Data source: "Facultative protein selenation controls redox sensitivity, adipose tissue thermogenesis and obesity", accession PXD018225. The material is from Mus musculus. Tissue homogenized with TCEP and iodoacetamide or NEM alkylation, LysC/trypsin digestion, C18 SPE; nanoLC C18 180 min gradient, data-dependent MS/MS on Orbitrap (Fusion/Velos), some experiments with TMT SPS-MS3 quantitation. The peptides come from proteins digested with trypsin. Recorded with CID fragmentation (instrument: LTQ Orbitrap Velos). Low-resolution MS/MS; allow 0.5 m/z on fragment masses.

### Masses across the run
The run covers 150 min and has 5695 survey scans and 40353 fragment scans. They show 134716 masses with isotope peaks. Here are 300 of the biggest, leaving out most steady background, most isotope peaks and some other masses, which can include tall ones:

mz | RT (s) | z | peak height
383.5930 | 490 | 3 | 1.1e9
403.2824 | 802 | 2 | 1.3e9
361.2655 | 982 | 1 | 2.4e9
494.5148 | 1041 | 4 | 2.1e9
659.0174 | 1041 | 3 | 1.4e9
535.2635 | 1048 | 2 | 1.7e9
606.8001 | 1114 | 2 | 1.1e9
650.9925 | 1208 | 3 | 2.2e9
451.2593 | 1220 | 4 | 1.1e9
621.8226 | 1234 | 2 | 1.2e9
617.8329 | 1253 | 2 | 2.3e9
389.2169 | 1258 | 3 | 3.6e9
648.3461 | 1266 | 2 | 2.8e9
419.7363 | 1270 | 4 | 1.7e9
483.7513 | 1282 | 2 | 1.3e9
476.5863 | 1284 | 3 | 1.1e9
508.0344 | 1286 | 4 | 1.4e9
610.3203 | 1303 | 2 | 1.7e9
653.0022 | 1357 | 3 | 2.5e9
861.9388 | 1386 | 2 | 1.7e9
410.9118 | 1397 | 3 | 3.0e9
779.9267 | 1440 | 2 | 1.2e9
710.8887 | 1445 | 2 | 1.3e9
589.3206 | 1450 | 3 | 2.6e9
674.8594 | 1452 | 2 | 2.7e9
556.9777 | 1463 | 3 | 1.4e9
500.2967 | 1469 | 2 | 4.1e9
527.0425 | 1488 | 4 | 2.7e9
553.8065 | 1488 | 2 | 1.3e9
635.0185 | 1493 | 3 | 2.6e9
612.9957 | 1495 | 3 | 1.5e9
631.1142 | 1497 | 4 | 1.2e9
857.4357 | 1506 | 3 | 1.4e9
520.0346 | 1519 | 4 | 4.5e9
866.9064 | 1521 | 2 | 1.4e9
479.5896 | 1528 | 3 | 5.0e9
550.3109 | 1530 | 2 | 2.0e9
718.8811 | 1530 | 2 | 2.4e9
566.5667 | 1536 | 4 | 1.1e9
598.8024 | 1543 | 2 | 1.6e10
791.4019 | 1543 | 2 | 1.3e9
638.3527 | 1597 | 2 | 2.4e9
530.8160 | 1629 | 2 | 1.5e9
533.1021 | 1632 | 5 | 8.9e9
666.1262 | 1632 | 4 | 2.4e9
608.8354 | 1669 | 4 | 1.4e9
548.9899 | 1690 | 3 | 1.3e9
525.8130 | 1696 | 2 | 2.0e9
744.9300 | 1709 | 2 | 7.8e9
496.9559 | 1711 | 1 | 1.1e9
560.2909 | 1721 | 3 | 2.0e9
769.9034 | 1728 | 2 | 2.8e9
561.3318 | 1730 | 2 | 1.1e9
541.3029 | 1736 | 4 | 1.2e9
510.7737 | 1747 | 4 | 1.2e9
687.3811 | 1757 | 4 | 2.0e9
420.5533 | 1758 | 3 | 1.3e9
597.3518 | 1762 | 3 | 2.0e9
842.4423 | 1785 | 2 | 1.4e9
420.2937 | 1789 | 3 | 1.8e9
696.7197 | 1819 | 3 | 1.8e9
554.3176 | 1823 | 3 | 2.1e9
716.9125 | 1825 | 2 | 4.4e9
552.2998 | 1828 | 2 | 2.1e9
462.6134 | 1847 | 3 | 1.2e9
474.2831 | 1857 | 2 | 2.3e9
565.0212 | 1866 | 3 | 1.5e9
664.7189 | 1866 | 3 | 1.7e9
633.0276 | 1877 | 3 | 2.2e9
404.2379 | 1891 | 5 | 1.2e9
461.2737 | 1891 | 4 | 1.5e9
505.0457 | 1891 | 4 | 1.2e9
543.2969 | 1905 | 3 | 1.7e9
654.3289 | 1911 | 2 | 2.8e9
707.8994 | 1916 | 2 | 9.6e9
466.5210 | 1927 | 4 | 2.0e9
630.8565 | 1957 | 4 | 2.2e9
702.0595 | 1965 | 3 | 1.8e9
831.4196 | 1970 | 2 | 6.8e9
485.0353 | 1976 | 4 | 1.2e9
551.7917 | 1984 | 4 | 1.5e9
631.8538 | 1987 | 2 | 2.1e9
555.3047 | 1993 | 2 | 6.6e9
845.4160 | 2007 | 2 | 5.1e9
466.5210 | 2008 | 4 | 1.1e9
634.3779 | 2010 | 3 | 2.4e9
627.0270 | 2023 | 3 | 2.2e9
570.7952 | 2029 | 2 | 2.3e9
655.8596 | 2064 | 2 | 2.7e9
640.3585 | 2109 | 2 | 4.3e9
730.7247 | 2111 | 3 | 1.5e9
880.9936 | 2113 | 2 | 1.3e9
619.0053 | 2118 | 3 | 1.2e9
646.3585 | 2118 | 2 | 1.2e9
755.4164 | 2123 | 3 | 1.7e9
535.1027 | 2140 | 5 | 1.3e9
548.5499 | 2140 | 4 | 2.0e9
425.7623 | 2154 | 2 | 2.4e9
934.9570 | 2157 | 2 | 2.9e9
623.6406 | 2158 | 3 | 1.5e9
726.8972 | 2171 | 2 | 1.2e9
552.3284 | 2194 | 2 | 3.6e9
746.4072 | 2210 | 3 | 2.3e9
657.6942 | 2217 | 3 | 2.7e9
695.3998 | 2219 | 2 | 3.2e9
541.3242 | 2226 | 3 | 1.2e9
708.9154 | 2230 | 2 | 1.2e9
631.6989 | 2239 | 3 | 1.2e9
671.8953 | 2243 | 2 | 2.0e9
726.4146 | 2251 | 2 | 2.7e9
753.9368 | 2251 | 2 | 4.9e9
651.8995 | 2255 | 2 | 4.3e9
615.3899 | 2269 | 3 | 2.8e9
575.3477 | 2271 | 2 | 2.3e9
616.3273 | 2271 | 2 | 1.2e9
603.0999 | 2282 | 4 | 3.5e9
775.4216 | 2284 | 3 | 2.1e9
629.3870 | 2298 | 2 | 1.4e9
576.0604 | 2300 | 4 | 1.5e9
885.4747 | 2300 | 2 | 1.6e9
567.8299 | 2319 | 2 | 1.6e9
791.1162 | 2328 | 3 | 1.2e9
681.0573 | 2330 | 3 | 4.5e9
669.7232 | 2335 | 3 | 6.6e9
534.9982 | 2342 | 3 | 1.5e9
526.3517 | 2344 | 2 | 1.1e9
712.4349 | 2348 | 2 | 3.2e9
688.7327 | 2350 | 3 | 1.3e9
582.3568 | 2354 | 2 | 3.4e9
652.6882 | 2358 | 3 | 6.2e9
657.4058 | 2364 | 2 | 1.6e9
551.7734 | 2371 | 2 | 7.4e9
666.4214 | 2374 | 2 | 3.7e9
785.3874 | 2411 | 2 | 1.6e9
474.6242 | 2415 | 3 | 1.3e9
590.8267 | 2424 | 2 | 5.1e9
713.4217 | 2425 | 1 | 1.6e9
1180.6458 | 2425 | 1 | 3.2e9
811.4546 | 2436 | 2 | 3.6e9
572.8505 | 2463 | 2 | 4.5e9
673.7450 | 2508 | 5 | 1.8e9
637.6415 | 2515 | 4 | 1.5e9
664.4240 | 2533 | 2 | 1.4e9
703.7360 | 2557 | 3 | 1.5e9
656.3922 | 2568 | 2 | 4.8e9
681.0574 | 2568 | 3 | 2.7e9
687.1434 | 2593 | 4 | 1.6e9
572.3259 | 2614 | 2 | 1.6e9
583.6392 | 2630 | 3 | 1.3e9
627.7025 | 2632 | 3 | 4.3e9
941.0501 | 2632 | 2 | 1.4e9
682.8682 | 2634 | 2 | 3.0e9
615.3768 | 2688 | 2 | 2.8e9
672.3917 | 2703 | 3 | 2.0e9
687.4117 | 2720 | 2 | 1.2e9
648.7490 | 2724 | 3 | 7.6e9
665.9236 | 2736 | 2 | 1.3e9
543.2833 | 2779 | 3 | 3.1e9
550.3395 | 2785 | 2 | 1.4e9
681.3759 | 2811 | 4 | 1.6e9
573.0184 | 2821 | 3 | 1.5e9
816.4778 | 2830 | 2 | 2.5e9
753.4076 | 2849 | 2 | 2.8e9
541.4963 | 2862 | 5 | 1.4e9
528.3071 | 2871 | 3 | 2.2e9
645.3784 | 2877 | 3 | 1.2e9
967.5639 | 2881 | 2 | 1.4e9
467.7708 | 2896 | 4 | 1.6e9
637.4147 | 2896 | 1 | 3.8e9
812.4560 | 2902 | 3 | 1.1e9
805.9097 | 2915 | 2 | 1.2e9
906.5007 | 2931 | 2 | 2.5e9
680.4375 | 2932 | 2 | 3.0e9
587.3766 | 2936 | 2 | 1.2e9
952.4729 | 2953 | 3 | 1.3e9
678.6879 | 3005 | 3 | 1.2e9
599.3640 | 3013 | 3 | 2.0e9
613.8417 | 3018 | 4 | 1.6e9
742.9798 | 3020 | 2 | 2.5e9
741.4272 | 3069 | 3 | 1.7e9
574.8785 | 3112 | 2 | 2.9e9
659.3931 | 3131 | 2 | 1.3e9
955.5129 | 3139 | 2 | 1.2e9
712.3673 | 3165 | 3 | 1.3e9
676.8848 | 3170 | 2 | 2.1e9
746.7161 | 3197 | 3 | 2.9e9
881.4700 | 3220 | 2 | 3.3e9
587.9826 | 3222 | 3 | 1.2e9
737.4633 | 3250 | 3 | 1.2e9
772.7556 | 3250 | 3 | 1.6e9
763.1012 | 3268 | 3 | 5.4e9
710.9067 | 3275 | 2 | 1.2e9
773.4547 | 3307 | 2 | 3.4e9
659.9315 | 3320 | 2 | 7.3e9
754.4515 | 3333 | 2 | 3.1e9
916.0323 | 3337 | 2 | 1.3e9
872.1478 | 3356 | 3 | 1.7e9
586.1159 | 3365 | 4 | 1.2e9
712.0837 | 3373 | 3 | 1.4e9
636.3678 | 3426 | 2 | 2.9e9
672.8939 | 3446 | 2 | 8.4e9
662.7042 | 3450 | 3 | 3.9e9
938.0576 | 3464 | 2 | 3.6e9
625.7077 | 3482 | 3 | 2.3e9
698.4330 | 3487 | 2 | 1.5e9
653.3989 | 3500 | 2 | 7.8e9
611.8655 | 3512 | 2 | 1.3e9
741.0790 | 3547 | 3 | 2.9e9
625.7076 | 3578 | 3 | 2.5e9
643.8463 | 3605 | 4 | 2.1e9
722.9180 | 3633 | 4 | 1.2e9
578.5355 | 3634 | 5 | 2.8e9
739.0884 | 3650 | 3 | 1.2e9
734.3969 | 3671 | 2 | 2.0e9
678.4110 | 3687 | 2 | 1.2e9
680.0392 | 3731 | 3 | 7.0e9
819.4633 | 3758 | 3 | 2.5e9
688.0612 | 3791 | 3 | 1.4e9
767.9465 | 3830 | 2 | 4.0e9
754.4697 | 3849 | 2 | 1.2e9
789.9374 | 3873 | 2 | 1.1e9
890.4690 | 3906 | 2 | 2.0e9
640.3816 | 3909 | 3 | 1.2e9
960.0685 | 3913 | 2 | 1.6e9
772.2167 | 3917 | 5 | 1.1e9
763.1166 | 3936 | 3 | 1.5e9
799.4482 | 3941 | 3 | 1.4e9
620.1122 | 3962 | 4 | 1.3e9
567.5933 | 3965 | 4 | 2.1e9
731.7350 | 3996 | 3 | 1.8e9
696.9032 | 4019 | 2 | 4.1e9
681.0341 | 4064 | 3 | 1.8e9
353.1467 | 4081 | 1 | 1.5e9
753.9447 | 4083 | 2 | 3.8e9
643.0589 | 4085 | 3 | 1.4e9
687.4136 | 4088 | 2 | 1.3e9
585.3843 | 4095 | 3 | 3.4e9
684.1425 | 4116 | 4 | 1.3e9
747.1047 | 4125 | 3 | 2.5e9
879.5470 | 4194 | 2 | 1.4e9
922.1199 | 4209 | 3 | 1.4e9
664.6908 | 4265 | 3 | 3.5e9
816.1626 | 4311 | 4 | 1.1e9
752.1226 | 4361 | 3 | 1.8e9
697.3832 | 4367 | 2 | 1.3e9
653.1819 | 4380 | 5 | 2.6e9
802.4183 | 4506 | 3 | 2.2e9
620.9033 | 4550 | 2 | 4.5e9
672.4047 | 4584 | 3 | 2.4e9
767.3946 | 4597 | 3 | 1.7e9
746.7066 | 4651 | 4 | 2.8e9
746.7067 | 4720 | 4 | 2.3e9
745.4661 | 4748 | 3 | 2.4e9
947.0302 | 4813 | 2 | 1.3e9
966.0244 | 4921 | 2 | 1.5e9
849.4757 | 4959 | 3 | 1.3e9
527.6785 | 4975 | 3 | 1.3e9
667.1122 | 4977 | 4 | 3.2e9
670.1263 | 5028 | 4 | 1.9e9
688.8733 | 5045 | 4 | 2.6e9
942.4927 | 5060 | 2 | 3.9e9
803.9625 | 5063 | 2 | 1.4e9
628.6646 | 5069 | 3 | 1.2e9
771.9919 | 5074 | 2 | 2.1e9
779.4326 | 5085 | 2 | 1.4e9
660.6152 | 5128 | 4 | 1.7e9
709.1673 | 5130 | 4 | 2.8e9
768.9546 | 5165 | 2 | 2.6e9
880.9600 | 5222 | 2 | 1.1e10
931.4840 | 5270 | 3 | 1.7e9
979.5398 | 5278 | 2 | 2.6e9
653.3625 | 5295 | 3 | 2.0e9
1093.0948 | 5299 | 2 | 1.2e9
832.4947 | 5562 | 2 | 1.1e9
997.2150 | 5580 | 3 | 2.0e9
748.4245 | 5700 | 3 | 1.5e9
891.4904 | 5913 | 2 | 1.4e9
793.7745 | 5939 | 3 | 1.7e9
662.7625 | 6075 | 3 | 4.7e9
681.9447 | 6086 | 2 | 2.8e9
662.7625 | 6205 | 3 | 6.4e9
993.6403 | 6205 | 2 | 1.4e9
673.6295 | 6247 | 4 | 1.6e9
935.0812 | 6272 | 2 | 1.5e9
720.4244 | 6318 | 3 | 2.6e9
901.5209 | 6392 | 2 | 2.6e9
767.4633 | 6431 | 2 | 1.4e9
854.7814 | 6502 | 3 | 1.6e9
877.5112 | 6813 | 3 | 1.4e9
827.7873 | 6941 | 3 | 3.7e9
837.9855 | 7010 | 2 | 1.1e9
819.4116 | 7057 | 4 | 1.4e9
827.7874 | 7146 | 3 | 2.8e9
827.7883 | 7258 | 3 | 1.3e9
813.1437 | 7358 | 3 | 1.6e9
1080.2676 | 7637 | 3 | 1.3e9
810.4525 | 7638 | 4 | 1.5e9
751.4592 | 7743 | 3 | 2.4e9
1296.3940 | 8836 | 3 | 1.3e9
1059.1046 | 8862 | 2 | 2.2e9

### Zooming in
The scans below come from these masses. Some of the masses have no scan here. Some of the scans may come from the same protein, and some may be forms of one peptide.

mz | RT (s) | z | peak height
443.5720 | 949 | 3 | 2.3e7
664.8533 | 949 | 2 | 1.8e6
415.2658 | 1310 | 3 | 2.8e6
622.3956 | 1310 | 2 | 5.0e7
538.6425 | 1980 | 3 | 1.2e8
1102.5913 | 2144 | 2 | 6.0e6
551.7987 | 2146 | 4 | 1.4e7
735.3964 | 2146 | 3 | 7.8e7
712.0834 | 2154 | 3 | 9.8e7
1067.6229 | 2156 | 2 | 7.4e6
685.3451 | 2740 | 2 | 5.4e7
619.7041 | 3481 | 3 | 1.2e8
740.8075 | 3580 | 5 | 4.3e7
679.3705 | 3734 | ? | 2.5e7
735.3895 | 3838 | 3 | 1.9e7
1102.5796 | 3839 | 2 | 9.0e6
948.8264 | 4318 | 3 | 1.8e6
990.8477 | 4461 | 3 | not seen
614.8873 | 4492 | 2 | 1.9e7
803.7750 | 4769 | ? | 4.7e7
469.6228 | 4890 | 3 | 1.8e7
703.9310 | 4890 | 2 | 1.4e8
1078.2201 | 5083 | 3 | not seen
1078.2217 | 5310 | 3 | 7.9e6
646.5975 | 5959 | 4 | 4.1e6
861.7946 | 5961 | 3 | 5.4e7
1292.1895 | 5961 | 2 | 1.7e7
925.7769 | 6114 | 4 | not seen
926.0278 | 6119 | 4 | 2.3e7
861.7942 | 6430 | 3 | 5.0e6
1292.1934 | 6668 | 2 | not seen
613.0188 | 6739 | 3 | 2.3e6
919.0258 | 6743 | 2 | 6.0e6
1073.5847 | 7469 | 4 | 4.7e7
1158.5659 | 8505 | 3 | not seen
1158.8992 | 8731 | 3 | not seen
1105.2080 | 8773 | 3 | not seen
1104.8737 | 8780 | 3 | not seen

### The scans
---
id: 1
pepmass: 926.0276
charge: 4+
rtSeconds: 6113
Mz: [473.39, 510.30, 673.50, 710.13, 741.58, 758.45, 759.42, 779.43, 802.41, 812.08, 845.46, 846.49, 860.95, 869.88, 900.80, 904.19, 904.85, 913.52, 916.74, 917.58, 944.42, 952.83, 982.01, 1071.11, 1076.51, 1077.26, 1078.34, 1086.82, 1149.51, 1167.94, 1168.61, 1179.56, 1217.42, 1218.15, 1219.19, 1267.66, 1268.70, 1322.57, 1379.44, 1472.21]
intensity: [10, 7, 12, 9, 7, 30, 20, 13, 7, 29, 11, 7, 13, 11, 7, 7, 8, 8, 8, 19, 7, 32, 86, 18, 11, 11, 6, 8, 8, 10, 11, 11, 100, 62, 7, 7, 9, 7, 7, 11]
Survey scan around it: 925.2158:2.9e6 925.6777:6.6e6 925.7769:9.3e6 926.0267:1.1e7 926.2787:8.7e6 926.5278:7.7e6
Shortlist:
1. (tmt)-SVSEINSDDELPGK(tmt)GYALVPIIVSPSTPK(tmt) picked at isotope +1 (prob. 65%)
2. (tmt)-SVSEIN(deam)SDDELPGK(tmt)GYALVPIIVSPSTPK(tmt) (prob. 25%)
The 1 Da shift has two readings: isotope or deamidation.
Ions assigned (top candidate):
473.39 → y2
710.13 → y16+++ or b11++
758.45 → y5
845.46 → y6
846.49 → y6 M+1
944.42 → y7
1167.94 → b18++
1217.42 → b19++
1267.66 → y10
1322.57 → b21++
1472.21 → b24++

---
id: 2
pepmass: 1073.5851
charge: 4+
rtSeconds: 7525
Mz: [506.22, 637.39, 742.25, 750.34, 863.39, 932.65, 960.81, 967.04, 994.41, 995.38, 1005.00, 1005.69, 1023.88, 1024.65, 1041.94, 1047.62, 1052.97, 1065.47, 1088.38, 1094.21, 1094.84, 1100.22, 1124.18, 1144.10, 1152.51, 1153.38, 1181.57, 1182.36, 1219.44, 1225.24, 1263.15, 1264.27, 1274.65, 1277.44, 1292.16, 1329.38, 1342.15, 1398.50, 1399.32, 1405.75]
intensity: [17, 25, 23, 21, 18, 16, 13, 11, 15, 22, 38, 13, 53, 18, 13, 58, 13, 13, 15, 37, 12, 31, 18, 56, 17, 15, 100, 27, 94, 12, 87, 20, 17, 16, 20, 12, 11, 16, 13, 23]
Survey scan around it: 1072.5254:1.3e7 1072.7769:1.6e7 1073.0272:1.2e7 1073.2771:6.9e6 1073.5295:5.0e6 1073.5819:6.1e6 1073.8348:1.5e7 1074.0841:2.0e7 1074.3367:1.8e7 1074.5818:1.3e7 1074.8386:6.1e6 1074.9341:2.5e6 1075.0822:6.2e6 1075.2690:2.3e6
Shortlist:
1. (tmt)-LK(tmt)PAFIK(tmt)PYGTVTAAN(deam)SSFLTDGASAMLIMSEDR (prob. 50%)
Ions assigned:
506.22 → y4
637.39 → y5
750.34 → y6
863.39 → y7
932.65 → b20+++
994.41 → y8
1005.00 → b22+++
1023.88 → y19++ or b23+++
1047.62 → b24+++
1052.97 → b13++
1065.47 → y9
1088.38 → b14++
1094.84 → y21++
1100.22 → b26+++
1124.18 → b15++
1152.51 → y10
1153.38 → y10 M+1
1181.57 → b28+++ or b16++
1219.44 → b29+++
1342.15 → b19++
1398.50 → b20++

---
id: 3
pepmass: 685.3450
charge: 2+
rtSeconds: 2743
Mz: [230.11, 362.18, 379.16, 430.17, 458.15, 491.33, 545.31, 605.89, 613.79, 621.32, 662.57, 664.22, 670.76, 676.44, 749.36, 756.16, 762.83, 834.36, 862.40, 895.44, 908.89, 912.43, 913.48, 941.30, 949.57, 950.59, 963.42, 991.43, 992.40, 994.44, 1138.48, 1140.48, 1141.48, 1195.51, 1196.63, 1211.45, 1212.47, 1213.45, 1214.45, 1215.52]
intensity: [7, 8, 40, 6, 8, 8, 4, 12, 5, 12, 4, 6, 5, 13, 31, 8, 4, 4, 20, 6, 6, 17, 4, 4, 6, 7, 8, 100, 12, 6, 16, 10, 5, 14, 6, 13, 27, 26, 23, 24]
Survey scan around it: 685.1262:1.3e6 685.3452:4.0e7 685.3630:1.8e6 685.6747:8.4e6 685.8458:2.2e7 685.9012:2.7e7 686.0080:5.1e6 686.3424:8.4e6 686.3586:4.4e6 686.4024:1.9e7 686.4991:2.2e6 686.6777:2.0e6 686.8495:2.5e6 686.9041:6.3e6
Shortlist:
1. (tmt)-C(nem)YQLEFGR (prob. 99%)
Ions assigned:
362.18 → y3-NH3
379.16 → y3
430.17 → a1
458.15 → b1
491.33 → y4-NH3
621.32 → y5 or b2
676.44 → precursor-H2O++
749.36 → y6 or b3
834.36 → a4
862.40 → b4
895.44 → y7-NH3
912.43 → y7
913.48 → y7 M+1
963.42 → a5
991.43 → b5
992.40 → b5 M+1
1138.48 → b6
1195.51 → b7
1196.63 → b7 M+1

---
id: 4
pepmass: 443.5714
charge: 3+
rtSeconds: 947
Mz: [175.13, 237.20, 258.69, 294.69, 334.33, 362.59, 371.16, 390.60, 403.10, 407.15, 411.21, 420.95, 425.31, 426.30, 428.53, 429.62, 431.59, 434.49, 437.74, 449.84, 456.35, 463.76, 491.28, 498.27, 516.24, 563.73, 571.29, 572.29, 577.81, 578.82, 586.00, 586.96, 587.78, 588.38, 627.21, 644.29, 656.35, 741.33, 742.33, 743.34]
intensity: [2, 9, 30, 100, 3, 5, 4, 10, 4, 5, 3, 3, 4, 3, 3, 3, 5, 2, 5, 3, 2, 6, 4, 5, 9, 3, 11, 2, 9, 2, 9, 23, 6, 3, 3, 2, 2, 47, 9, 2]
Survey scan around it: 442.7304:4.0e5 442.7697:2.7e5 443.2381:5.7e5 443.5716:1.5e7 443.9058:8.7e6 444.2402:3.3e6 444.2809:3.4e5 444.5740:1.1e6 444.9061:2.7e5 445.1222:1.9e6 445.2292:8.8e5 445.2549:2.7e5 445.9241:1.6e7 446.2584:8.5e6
Shortlist:
1. (tmt)-SRDPQLC(nem)R (prob. 99%)
Ions assigned:
175.13 → y1
237.20 → b2++
258.69 → y3++
294.69 → b3++
371.16 → y5++
403.10 → y2
463.76 → b6++
516.24 → y3
571.29 → b3-NH3
572.29 → b3-NH3 M+1
577.81 → b7++
588.38 → b3
644.29 → y4
741.33 → y5
742.33 → y5 M+1

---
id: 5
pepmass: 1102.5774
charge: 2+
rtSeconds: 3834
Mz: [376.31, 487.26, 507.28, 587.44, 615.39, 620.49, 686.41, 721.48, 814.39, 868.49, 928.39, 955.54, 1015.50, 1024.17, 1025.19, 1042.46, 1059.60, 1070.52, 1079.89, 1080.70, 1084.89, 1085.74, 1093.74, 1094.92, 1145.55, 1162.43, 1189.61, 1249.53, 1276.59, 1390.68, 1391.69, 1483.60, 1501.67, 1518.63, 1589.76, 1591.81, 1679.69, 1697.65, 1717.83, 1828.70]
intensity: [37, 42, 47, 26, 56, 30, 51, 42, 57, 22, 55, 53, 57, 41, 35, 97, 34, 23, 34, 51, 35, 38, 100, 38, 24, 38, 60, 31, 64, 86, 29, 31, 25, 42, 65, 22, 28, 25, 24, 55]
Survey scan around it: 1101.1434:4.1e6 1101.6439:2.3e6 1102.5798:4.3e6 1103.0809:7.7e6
Shortlist:
1. (tmt)-EQQAQNSFSSFTLMK(tmt) (prob. 99%)
Ions assigned:
376.31 → y1
487.26 → b2
507.28 → y2
587.44 → a3
615.39 → b3
620.49 → y3
686.41 → b4
721.48 → y4
814.39 → b5
868.49 → y5
928.39 → b6
955.54 → y6
1015.50 → b7
1042.46 → y7
1093.74 → precursor-H2O++
1145.55 → b8-NH3
1162.43 → b8
1189.61 → y8
1249.53 → b9
1276.59 → y9
1390.68 → y10
1391.69 → y10 M+1
1483.60 → b11
1501.67 → y11-NH3
1518.63 → y11
1589.76 → y12
1679.69 → b13-H2O
1697.65 → b13
1717.83 → y13
1828.70 → b14

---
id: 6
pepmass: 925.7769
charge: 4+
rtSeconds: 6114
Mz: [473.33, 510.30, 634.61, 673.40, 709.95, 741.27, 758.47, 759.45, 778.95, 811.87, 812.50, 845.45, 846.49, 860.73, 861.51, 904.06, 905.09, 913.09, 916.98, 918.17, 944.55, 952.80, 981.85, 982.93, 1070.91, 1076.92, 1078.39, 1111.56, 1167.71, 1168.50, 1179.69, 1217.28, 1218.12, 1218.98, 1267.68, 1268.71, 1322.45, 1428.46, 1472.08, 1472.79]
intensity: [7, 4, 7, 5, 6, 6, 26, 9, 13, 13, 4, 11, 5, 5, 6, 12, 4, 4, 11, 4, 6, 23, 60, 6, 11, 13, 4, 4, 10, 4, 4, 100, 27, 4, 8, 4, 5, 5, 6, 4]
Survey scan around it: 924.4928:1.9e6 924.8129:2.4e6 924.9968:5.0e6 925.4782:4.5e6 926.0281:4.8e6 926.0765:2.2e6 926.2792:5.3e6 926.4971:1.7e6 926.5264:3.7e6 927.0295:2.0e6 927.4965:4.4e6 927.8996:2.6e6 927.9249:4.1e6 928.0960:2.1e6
Shortlist:
1. (tmt)-SVSEINSDDELPGK(tmt)GYALVPIIVSPSTPK(tmt) (prob. 90%)
Ions assigned:
473.33 → y2
634.61 → y10++
758.47 → y5
759.45 → y5 M+1
845.45 → y6
846.49 → y6 M+1
944.55 → y7
981.85 → b24+++
1111.56 → b17++
1167.71 → b18++
1217.28 → b19++
1267.68 → y10
1268.71 → y10 M+1
1322.45 → b21++
1428.46 → b23++
1472.08 → b24++

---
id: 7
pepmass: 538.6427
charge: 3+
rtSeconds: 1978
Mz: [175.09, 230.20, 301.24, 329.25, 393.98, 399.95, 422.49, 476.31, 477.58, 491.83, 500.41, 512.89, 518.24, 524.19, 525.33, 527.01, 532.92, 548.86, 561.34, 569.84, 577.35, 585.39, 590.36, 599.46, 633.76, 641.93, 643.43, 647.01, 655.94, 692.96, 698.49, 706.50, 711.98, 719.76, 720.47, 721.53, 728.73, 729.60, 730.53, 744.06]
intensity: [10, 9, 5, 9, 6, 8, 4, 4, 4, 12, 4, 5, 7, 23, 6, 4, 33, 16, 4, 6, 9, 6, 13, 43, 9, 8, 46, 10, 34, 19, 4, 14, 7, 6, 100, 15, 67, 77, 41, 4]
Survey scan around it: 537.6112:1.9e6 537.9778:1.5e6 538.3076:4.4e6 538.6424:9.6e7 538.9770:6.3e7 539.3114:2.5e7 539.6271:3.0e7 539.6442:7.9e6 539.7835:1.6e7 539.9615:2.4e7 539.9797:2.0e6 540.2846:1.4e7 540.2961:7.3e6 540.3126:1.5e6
Shortlist:
1. (tmt)-DGATRRPGATGGLR (prob. 80%)
Ions assigned:
175.09 → y1
532.92 → precursor-H2O+++
720.47 → b13++
728.73 → y8

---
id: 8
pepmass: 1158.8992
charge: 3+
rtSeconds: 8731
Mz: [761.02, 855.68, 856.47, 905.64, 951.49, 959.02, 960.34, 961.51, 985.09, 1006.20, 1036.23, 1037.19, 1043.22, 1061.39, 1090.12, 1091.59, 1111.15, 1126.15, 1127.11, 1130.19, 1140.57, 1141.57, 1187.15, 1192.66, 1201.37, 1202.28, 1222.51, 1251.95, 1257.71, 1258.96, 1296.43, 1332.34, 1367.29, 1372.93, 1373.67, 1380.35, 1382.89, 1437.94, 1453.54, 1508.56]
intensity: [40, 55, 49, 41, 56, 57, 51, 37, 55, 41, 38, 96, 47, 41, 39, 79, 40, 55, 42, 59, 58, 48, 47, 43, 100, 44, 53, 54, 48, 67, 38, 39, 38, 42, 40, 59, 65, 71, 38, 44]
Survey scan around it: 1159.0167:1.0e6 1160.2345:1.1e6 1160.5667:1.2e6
Shortlist:
1. (tmt)-DEAVMLVNHQATGDVC(nem)TLMMC(nem)LQDK(tmt) picked at isotope +1 (prob. 30%)
2. (tmt)-DEAVMLVN(deam)HQATGDVC(nem)TLMMC(nem)LQDK(tmt) (prob. 5%)
The 1 Da shift has two readings: isotope or deamidation.
Ions assigned (top candidate):
905.64 → b15++
960.34 → y5
961.51 → y5 M+1
1091.59 → y6
1187.15 → y17++
1222.51 → y7
1257.71 → b20++

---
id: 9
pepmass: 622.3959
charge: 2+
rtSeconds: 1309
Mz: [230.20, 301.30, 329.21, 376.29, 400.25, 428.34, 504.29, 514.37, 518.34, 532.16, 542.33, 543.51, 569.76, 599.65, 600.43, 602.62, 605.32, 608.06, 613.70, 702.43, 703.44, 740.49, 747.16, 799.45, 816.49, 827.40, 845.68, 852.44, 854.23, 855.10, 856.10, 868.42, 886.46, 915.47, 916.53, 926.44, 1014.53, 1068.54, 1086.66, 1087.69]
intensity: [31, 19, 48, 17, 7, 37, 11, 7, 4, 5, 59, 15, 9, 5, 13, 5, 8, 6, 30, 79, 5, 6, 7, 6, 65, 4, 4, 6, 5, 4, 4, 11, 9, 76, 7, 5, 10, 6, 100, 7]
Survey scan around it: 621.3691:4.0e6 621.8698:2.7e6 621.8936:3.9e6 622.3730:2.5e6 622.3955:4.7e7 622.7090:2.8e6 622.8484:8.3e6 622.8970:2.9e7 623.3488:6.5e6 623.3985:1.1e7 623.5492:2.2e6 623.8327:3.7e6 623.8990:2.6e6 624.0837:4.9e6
Shortlist:
1. (tmt)-VAAAPTQK(tmt) (prob. 99%)
Ions assigned:
301.30 → a1
329.21 → b1
376.29 → y1
400.25 → b2
504.29 → y2
514.37 → a4
542.33 → b4
543.51 → b4 M+1
605.32 → y3
613.70 → precursor-H2O++
702.43 → y4
703.44 → y4 M+1
740.49 → b6
827.40 → y6-NH3
868.42 → b7
915.47 → y7
916.53 → y7 M+1

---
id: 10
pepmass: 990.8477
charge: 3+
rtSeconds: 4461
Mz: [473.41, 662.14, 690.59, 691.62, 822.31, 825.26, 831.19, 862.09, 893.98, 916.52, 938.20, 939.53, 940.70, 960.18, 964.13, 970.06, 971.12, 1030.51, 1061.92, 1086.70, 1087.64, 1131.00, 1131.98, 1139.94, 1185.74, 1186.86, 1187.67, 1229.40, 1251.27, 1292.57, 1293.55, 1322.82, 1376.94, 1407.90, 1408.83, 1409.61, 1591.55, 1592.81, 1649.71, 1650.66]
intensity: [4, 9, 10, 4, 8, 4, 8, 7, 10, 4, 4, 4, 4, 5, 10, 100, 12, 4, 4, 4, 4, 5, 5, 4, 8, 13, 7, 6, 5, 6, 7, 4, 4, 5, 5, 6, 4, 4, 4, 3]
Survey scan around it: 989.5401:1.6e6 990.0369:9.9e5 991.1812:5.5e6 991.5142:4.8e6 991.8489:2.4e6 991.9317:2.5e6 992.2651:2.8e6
Shortlist:
1. (tmt)-AGSNMLLIGVHGPTTPC(nem)EEVSM(ox)K(tmt) (prob. 90%)
Ions assigned:
662.14 → b11++
690.59 → b12++
825.26 → y12++
831.19 → b15-H2O++
916.52 → b7
1086.70 → b9
1185.74 → b10
1292.57 → y8
1322.82 → b11

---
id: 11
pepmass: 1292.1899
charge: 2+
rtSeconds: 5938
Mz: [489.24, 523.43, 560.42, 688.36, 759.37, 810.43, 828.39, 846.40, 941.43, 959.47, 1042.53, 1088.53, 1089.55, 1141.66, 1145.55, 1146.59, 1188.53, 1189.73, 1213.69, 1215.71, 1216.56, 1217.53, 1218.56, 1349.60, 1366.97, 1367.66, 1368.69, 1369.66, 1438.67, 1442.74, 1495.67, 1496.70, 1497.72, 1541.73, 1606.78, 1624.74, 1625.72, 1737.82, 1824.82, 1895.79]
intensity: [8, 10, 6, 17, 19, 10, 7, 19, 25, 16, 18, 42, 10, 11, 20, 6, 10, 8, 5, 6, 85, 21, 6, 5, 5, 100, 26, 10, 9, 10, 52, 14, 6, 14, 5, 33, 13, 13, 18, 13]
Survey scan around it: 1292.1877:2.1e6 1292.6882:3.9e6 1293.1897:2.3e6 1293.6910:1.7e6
Shortlist:
1. (tmt)-MQAQASIEGAPEVTMSSLFK(tmt) (prob. 99%)
Ions assigned:
489.24 → b2
523.43 → y2
560.42 → b3
688.36 → b4
759.37 → b5
810.43 → y5
828.39 → b6-H2O
846.40 → b6
941.43 → b7-H2O or y6
959.47 → b7
1042.53 → y7
1088.53 → b8
1089.55 → b8 M+1
1141.66 → y8
1145.55 → b9
1146.59 → b9 M+1
1188.53 → a10
1216.56 → b10
1217.53 → b10 M+1
1349.60 → y10-H2O
1367.66 → y10
1368.69 → y10 M+1
1438.67 → y11
1442.74 → b12
1495.67 → y12
1496.70 → y12 M+1
1541.73 → b13
1606.78 → y13-H2O
1624.74 → y13
1737.82 → y14
1824.82 → y15
1895.79 → y16

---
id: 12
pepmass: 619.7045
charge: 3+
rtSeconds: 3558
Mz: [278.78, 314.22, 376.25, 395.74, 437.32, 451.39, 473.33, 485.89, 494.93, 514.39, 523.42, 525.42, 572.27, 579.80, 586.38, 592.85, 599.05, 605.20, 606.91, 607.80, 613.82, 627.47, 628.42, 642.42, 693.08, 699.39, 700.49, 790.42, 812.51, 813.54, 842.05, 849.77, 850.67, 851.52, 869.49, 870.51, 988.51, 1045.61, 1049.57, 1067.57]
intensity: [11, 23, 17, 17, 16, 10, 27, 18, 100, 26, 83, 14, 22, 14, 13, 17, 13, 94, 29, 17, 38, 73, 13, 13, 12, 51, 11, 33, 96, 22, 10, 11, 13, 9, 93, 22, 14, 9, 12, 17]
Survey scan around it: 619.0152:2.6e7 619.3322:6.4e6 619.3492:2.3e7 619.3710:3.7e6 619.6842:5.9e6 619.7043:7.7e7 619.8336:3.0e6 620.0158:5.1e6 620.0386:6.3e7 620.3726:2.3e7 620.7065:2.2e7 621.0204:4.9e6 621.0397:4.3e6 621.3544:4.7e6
Shortlist:
1. (tmt)-DQLLLGPTYAT(-h2o)PK(tmt) (prob. 75%)
2. (tmt)-DQLLLGPT(-h2o)YATPK(tmt) (prob. 10%)
The peaks do not settle the modification site.
Ions assigned (top candidate):
278.78 → y3++
314.22 → y4++
376.25 → y1
395.74 → y5++
437.32 → y6-H2O++
473.33 → y2
485.89 → y7-H2O++
494.93 → y7++
514.39 → y8-H2O++
523.42 → y8++
525.42 → b8-H2O++
579.80 → y9++
586.38 → b3
606.91 → b9-H2O++
613.82 → precursor-H2O+++
627.47 → y4
628.42 → y4 M+1
642.42 → b10-H2O++
693.08 → y11++ or b11++
699.39 → b4
700.49 → b4 M+1
790.42 → y5
812.51 → b5
813.54 → b5 M+1
869.49 → b6
870.51 → b6 M+1
988.51 → y7
1045.61 → y8
1049.57 → b8-H2O
1067.57 → b8

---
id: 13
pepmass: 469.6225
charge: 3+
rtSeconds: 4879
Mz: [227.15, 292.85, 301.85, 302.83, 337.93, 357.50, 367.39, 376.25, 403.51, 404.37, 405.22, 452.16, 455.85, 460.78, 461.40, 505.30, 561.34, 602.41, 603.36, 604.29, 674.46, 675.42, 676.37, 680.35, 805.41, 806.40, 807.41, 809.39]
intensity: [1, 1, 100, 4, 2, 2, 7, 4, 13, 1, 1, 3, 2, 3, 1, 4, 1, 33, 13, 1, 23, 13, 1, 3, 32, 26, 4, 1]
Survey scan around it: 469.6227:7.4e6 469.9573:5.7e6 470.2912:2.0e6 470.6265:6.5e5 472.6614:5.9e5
Shortlist:
1. (tmt)-IFALMPEK(tmt) (prob. 99%)
Ions assigned:
301.85 → y3++
367.39 → y4++
376.25 → y1
403.51 → b5++
505.30 → y2
561.34 → b3
602.41 → y3
603.36 → y3 M+1
674.46 → b4
675.42 → b4 M+1
805.41 → b5

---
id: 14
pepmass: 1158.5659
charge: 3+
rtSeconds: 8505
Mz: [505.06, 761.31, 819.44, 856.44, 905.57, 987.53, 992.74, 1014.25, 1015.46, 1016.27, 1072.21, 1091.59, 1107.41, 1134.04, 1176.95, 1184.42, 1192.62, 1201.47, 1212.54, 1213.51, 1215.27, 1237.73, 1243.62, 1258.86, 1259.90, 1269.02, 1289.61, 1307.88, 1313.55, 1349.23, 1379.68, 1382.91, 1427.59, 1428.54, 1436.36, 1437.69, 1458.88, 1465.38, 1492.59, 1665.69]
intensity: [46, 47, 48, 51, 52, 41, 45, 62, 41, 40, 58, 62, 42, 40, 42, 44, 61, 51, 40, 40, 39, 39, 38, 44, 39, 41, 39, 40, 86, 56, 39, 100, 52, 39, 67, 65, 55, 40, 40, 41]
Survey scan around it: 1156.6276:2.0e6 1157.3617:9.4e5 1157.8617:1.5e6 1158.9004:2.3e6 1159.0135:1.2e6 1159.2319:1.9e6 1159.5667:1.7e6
Shortlist:
1. (tmt)-DEAVMLVNHQATGDVC(nem)TLMMC(nem)LQDK(tmt) (prob. 90%)
Ions assigned:
905.57 → b15++
987.53 → b7
1091.59 → y6
1437.69 → b11
1465.38 → y22++
1492.59 → b23++

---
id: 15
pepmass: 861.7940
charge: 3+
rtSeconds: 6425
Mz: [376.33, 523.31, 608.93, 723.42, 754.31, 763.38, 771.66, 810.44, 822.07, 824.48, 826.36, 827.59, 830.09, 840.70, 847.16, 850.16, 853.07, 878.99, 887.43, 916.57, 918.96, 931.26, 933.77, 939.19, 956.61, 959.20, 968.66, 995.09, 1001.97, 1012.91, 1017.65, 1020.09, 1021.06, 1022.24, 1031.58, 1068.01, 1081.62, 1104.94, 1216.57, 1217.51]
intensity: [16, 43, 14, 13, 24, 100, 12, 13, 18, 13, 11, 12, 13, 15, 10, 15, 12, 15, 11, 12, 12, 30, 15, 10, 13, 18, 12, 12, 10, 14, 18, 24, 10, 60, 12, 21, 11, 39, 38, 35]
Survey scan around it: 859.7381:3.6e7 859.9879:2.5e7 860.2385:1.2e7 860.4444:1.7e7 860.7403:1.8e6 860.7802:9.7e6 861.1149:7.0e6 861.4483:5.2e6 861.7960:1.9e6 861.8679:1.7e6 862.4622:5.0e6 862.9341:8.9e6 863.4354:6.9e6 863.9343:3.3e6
The same neutral mass as scan 11, in a different charge state, but 8 min later. The peaks in common include that scan's b10, y2 and y5.
Shortlist:
1. (tmt)-MQAQASIEGAPEVTMSSLFK(tmt) (prob. 90%)
Ions assigned:
376.33 → y1
523.31 → y2
608.93 → b10++
723.42 → y4
771.66 → b13++
810.44 → y5
822.07 → b14++
887.43 → b15++
931.26 → b16++
1012.91 → y17++
1022.24 → b18-H2O++
1104.94 → b19++
1216.57 → b10
1217.51 → b10 M+1

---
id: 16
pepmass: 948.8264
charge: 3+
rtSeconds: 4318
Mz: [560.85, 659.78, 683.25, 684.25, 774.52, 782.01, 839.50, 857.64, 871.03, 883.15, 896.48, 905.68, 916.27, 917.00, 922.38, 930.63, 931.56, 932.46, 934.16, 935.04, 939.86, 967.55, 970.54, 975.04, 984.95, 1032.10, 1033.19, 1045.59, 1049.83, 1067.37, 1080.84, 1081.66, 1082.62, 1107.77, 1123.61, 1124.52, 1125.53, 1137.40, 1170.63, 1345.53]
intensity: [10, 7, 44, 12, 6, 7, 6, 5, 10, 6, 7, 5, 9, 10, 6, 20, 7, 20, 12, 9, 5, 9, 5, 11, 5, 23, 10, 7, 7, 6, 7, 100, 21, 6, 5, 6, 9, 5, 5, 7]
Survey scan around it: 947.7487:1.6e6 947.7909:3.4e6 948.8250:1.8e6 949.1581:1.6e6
Shortlist:
1. (tmt)-K(tmt)EMSADVVC(nem)MSLANVPPGEQR (prob. 90%)
Ions assigned:
560.85 → b6++
683.25 → y6
684.25 → y6 M+1
839.50 → b10++
883.15 → b11++
896.48 → y8
930.63 → b12-H2O++
967.55 → y9
975.04 → b13++
1032.10 → b14++
1081.66 → b15++

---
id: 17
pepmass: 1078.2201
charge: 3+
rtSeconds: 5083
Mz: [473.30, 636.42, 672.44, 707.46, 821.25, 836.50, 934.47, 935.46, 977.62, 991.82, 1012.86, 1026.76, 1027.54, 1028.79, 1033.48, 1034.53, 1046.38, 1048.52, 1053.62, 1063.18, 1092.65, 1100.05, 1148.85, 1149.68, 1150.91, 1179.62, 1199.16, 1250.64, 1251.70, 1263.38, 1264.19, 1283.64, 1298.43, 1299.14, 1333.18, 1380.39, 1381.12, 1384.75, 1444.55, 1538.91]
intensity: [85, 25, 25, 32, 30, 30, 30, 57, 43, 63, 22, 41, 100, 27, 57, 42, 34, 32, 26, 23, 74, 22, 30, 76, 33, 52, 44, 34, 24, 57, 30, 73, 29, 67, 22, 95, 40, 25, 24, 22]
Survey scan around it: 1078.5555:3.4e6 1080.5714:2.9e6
Shortlist:
1. (tmt)-DGGQYALVAAC(nem)AAGGQGHAMIVEAYPK(tmt) picked at isotope +1 (prob. 85%)
Ions assigned:
473.30 → y2
636.42 → y3
707.46 → y4
821.25 → b6
836.50 → y5
934.47 → b7
935.46 → y6
991.82 → b18++
1026.76 → b19++
1033.48 → b8
1034.53 → b8 M+1
1048.52 → y7
1092.65 → b20++
1100.05 → y19++
1148.85 → b21++
1149.68 → y20++
1179.62 → y8
1250.64 → y9
1251.70 → y9 M+1
1263.38 → b23++
1298.43 → b24++
1380.39 → b25++
1444.55 → y26++ or y11

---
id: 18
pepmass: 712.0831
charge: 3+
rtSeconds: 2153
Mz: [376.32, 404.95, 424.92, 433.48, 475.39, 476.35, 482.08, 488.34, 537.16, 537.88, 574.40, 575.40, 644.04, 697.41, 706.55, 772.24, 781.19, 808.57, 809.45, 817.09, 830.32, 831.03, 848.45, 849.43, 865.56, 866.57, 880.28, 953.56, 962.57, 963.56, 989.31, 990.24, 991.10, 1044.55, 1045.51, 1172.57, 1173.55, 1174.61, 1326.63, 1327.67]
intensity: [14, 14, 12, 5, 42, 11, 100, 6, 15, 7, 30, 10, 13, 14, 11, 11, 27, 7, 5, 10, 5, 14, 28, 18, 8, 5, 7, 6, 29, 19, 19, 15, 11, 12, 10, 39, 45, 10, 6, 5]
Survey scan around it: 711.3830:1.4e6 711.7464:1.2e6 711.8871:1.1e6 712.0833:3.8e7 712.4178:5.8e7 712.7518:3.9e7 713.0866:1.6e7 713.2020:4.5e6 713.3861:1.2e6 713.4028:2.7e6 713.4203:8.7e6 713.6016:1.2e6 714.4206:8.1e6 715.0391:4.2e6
Shortlist:
1. C(nem)VYK(tmt)PVQPGPHVVK(tmt) (prob. 99%)
Ions assigned:
376.32 → y1
404.95 → y5++
424.92 → b4++
433.48 → y6++
475.39 → y2
476.35 → y2 M+1
482.08 → y7++
574.40 → y3
575.40 → y3 M+1
644.04 → y10++
781.19 → b11++
808.57 → y5
848.45 → b4
849.43 → b4 M+1
865.56 → y6
866.57 → y6 M+1
880.28 → b13++
953.56 → y13++
962.57 → y7
963.56 → y7 M+1
1044.55 → b6
1172.57 → b7
1326.63 → b9
1327.67 → b9 M+1

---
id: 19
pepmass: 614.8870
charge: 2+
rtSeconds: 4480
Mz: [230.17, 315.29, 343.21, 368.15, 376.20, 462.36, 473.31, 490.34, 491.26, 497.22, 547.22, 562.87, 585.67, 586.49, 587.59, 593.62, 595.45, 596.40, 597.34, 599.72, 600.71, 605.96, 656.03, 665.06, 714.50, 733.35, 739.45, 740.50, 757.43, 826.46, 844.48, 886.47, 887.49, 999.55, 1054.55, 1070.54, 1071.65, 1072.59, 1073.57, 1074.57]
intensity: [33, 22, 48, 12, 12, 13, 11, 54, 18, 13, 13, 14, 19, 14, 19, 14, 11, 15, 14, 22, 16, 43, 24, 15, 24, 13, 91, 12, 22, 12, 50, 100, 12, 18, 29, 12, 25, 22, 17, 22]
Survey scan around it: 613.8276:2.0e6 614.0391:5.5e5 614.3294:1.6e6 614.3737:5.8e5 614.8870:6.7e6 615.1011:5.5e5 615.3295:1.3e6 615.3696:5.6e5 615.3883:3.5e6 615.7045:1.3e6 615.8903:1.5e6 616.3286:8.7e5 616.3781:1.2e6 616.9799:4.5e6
Shortlist:
1. (tmt)-IFPGLSPLR (prob. 99%)
Ions assigned:
315.29 → a1
343.21 → b1
368.15 → y3-NH3
462.36 → a2
490.34 → b2
491.26 → b2 M+1
605.96 → precursor-H2O++
739.45 → y7
740.50 → y7 M+1
757.43 → b5
826.46 → b6-H2O
844.48 → b6
886.47 → y8
887.49 → y8 M+1
1054.55 → b8

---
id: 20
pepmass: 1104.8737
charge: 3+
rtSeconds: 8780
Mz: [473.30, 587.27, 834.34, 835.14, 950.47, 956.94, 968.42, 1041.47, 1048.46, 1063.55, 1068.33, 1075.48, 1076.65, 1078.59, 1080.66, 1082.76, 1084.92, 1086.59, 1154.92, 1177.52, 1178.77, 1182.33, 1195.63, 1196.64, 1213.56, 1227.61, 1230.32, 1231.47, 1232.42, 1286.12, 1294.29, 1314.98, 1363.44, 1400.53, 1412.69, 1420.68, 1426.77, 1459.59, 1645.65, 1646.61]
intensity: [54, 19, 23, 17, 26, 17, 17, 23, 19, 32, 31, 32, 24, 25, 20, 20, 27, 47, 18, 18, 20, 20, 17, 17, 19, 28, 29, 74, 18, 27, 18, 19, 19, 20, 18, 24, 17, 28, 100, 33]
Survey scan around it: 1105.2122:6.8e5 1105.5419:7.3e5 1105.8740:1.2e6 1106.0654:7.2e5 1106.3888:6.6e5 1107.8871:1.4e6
Shortlist:
1. (tmt)-NPEGGDFEGVC(nem)WPGLSSYLDFTNPK(tmt) (prob. 90%)
Ions assigned:
473.30 → y2
587.27 → y3
834.34 → y13++
950.47 → y6
956.94 → b15++
1041.47 → y15++
1063.55 → y7
1075.48 → b8
1076.65 → b8 M+1
1182.33 → b19++
1213.56 → b10-H2O
1231.47 → b10
1232.42 → b10 M+1
1314.98 → y20++
1420.68 → b23++
1459.59 → b11
1645.65 → b12
1646.61 → b12 M+1

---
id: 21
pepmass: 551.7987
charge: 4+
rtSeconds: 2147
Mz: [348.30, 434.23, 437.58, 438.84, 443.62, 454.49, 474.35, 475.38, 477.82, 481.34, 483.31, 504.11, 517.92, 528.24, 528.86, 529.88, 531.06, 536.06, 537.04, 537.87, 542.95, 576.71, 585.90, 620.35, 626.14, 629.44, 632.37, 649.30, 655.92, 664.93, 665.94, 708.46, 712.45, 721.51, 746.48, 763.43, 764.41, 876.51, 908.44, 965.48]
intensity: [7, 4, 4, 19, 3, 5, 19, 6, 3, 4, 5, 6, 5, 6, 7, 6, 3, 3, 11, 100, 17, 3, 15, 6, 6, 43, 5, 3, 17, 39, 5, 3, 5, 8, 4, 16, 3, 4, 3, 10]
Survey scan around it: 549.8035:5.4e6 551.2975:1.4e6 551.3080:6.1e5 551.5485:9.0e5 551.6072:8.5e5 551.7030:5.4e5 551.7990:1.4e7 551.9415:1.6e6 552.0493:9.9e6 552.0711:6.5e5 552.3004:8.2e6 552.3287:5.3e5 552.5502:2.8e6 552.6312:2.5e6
Shortlist:
1. (tmt)-TLSTMIASDTSGDYRK(tmt) (prob. 99%)
Ions assigned:
438.84 → b6++
474.35 → b7++
517.92 → b8++
585.90 → y8++
629.44 → y9++
632.37 → b4
655.92 → y10-H2O++
664.93 → y10++
721.51 → y11++
763.43 → b5
764.41 → b5 M+1
876.51 → b6

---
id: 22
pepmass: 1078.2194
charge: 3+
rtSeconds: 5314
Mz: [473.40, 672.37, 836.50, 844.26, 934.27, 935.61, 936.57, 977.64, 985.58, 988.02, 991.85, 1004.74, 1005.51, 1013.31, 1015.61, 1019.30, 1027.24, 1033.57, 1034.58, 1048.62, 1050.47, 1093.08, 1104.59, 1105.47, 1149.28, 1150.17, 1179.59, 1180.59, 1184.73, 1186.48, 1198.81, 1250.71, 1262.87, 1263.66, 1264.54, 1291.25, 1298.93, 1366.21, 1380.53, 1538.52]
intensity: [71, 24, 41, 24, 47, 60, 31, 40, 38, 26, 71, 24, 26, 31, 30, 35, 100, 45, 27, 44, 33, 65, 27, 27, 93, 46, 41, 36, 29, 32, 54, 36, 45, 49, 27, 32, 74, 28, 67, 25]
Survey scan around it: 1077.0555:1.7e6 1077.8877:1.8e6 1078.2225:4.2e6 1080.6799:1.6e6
Shortlist:
1. (tmt)-DGGQYALVAAC(nem)AAGGQ(deam)GHAMIVEAYPK(tmt) (prob. 75%)
Ions assigned:
473.40 → y2
836.50 → y5
844.26 → y14++
935.61 → y6
936.57 → y6 M+1
991.85 → b18++
1005.51 → a8
1015.61 → b8-H2O
1033.57 → b8
1034.58 → b8 M+1
1048.62 → y7
1093.08 → b20++
1104.59 → b9
1179.59 → y8
1180.59 → y8 M+1
1250.71 → y9
1263.66 → b23++
1298.93 → b24++
1380.53 → b25++

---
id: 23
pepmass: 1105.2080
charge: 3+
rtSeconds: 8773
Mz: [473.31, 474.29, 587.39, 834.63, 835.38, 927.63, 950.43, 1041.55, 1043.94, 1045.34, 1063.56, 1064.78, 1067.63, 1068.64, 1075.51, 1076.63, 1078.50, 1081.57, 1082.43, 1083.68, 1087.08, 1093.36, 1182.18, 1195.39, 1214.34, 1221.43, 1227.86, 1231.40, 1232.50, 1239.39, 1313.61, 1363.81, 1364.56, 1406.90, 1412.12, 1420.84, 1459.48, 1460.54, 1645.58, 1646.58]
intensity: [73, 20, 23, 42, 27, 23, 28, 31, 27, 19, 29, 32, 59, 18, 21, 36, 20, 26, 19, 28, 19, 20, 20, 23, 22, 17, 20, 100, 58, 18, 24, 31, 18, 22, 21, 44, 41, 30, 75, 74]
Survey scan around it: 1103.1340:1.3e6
Shortlist:
1. (tmt)-NPEGGDFEGVC(nem)WPGLSSYLDFTNPK(tmt) picked at isotope +1 (prob. 90%)
Ions assigned:
473.31 → y2
474.29 → y2 M+1
587.39 → y3
834.63 → y13++
927.63 → y14++
950.43 → y6
1041.55 → y15++
1043.94 → b17++
1063.56 → y7
1075.51 → b8
1182.18 → b19++
1214.34 → b10-NH3
1231.40 → b10
1232.50 → b10 M+1
1239.39 → b20++
1313.61 → y9
1363.81 → b22++
1420.84 → b23++
1459.48 → b11
1460.54 → b11 M+1
1645.58 → b12
1646.58 → b12 M+1

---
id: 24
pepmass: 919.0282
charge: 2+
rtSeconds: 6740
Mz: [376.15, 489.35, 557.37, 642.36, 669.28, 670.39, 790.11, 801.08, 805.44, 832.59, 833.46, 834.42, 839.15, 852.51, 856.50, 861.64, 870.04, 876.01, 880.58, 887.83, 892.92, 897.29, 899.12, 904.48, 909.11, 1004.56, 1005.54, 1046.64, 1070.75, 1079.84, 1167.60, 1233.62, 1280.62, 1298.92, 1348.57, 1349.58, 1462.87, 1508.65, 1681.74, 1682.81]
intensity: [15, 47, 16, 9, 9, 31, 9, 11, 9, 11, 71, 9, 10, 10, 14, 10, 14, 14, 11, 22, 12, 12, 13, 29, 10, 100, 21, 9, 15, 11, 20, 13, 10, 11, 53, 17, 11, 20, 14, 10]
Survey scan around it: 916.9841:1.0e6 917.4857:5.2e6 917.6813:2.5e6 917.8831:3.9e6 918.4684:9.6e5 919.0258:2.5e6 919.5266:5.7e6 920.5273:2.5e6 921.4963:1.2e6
Shortlist:
1. (tmt)-VC(nem)LYPGFVDLK(tmt) (prob. 99%)
Ions assigned:
376.15 → y1
489.35 → y2
557.37 → b2
642.36 → a3
670.39 → b3
805.44 → a4
833.46 → b4
834.42 → b4 M+1
1004.56 → y7
1005.54 → y7 M+1
1167.60 → y8
1233.62 → b8
1280.62 → y9
1348.57 → b9
1349.58 → b9 M+1
1508.65 → y10

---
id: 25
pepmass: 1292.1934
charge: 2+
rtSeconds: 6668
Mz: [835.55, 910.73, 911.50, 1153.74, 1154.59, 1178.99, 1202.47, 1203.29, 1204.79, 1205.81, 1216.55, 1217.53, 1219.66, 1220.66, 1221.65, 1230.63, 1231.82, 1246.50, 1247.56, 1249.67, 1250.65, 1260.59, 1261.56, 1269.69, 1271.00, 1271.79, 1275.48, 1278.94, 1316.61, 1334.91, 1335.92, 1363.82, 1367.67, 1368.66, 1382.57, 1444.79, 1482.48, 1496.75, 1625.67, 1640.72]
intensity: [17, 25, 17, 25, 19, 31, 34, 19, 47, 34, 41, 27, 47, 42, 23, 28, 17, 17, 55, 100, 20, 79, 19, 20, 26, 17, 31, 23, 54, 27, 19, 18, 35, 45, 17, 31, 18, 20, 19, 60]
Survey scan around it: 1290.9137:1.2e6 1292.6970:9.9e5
Shortlist:
1. (tmt)-MQAQASIEGAPEVTMSSLFK(tmt) (prob. 60%)
Ions assigned:
1216.55 → b10
1217.53 → b10 M+1
1367.67 → y10
1625.67 → b14-NH3

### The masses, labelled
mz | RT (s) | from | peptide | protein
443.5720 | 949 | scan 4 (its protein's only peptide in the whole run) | (tmt)-SRDPQLC(nem)R | Nploc4 (rests on one peptide)
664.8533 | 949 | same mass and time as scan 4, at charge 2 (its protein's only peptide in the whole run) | (tmt)-SRDPQLC(nem)R | Nploc4 (rests on one peptide)
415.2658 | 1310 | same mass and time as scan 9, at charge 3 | (tmt)-VAAAPTQK(tmt) | Nolc1
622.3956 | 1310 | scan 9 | (tmt)-VAAAPTQK(tmt) | Nolc1
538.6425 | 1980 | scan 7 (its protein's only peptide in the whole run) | (tmt)-DGATRRPGATGGLR (uncertain) | Tmem229a, if the peptide is right (rests on one peptide)
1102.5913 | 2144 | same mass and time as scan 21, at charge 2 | (tmt)-TLSTMIASDTSGDYRK(tmt) | Anxa7
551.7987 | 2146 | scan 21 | (tmt)-TLSTMIASDTSGDYRK(tmt) | Anxa7
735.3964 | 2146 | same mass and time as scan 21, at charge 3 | (tmt)-TLSTMIASDTSGDYRK(tmt) | Anxa7
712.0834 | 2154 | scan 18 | C(nem)VYK(tmt)PVQPGPHVVK(tmt) | Flnb
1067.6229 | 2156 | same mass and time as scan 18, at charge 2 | C(nem)VYK(tmt)PVQPGPHVVK(tmt) | Flnb
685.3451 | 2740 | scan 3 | (tmt)-C(nem)YQLEFGR | Anxa7
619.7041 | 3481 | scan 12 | (tmt)-DQLLLGPTYAT(-h2o)PK(tmt) (site uncertain) | Hadhb
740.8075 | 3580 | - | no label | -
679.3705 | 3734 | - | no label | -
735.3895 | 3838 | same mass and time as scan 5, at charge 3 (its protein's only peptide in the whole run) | (tmt)-EQQAQNSFSSFTLMK(tmt) | Nagk (rests on one peptide)
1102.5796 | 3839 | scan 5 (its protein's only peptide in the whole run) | (tmt)-EQQAQNSFSSFTLMK(tmt) | Nagk (rests on one peptide)
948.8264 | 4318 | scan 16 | (tmt)-K(tmt)EMSADVVC(nem)MSLANVPPGEQR | Sf3b3
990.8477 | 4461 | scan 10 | (tmt)-AGSNMLLIGVHGPTTPC(nem)EEVSM(ox)K(tmt) | Flnb
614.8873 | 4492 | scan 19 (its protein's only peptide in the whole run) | (tmt)-IFPGLSPLR | Carmil1 (rests on one peptide)
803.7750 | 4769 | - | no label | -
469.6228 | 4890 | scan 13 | (tmt)-IFALMPEK(tmt) | Ptcd3
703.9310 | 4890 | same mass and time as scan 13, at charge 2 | (tmt)-IFALMPEK(tmt) | Ptcd3
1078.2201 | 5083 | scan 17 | (tmt)-DGGQYALVAAC(nem)AAGGQGHAMIVEAYPK(tmt) picked at isotope +1 | Hadhb
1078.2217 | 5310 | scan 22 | (tmt)-DGGQYALVAAC(nem)AAGGQ(deam)GHAMIVEAYPK(tmt) (uncertain) | Hadhb, if the peptide is right
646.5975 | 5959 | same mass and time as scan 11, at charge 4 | (tmt)-MQAQASIEGAPEVTMSSLFK(tmt) | Slc25a25
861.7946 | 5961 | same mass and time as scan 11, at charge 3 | (tmt)-MQAQASIEGAPEVTMSSLFK(tmt) | Slc25a25
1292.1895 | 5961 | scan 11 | (tmt)-MQAQASIEGAPEVTMSSLFK(tmt) | Slc25a25
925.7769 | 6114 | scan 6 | (tmt)-SVSEINSDDELPGK(tmt)GYALVPIIVSPSTPK(tmt) | Tmf1
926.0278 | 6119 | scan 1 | (tmt)-SVSEINSDDELPGK(tmt)GYALVPIIVSPSTPK(tmt) picked at isotope +1 (uncertain) | Tmf1
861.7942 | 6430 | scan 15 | (tmt)-MQAQASIEGAPEVTMSSLFK(tmt) | Slc25a25
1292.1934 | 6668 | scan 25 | (tmt)-MQAQASIEGAPEVTMSSLFK(tmt) (uncertain) | Slc25a25, if the peptide is right
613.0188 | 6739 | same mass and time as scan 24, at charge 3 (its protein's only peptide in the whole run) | (tmt)-VC(nem)LYPGFVDLK(tmt) | Alkbh3 (rests on one peptide)
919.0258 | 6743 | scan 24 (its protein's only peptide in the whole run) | (tmt)-VC(nem)LYPGFVDLK(tmt) | Alkbh3 (rests on one peptide)
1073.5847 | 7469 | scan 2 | (tmt)-LK(tmt)PAFIK(tmt)PYGTVTAAN(deam)SSFLTDGASAMLIMSEDR (uncertain) | Hadhb, if the peptide is right
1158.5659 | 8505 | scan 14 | (tmt)-DEAVMLVNHQATGDVC(nem)TLMMC(nem)LQDK(tmt) | Lpgat1
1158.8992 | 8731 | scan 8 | (tmt)-DEAVMLVNHQATGDVC(nem)TLMMC(nem)LQDK(tmt) picked at isotope +1 (only a guess) | Lpgat1, if the peptide is right
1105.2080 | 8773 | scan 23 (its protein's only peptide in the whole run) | (tmt)-NPEGGDFEGVC(nem)WPGLSSYLDFTNPK(tmt) picked at isotope +1 | Ganc (rests on one peptide)
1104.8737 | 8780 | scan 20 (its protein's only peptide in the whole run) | (tmt)-NPEGGDFEGVC(nem)WPGLSSYLDFTNPK(tmt) | Ganc (rests on one peptide)

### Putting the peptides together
- Scans 3 and 21: 2 peptides of Annexin A7 (Anxa7, Q07076). These scans cover residues 273-280 and 440-455 of its 463 residues.
- Scans 10 and 18: 2 peptides of Filamin-B (Flnb, Q80X90). These scans cover residues 416-429 and 2540-2562 of its 2602 residues.
- Scans 12 and 17: 2 peptides of Trifunctional enzyme subunit beta, mitochondrial (Hadhb, Q99JY0). These scans cover residues 350-362 and 449-475 of its 475 residues. Scans 2 and 22 may belong here too.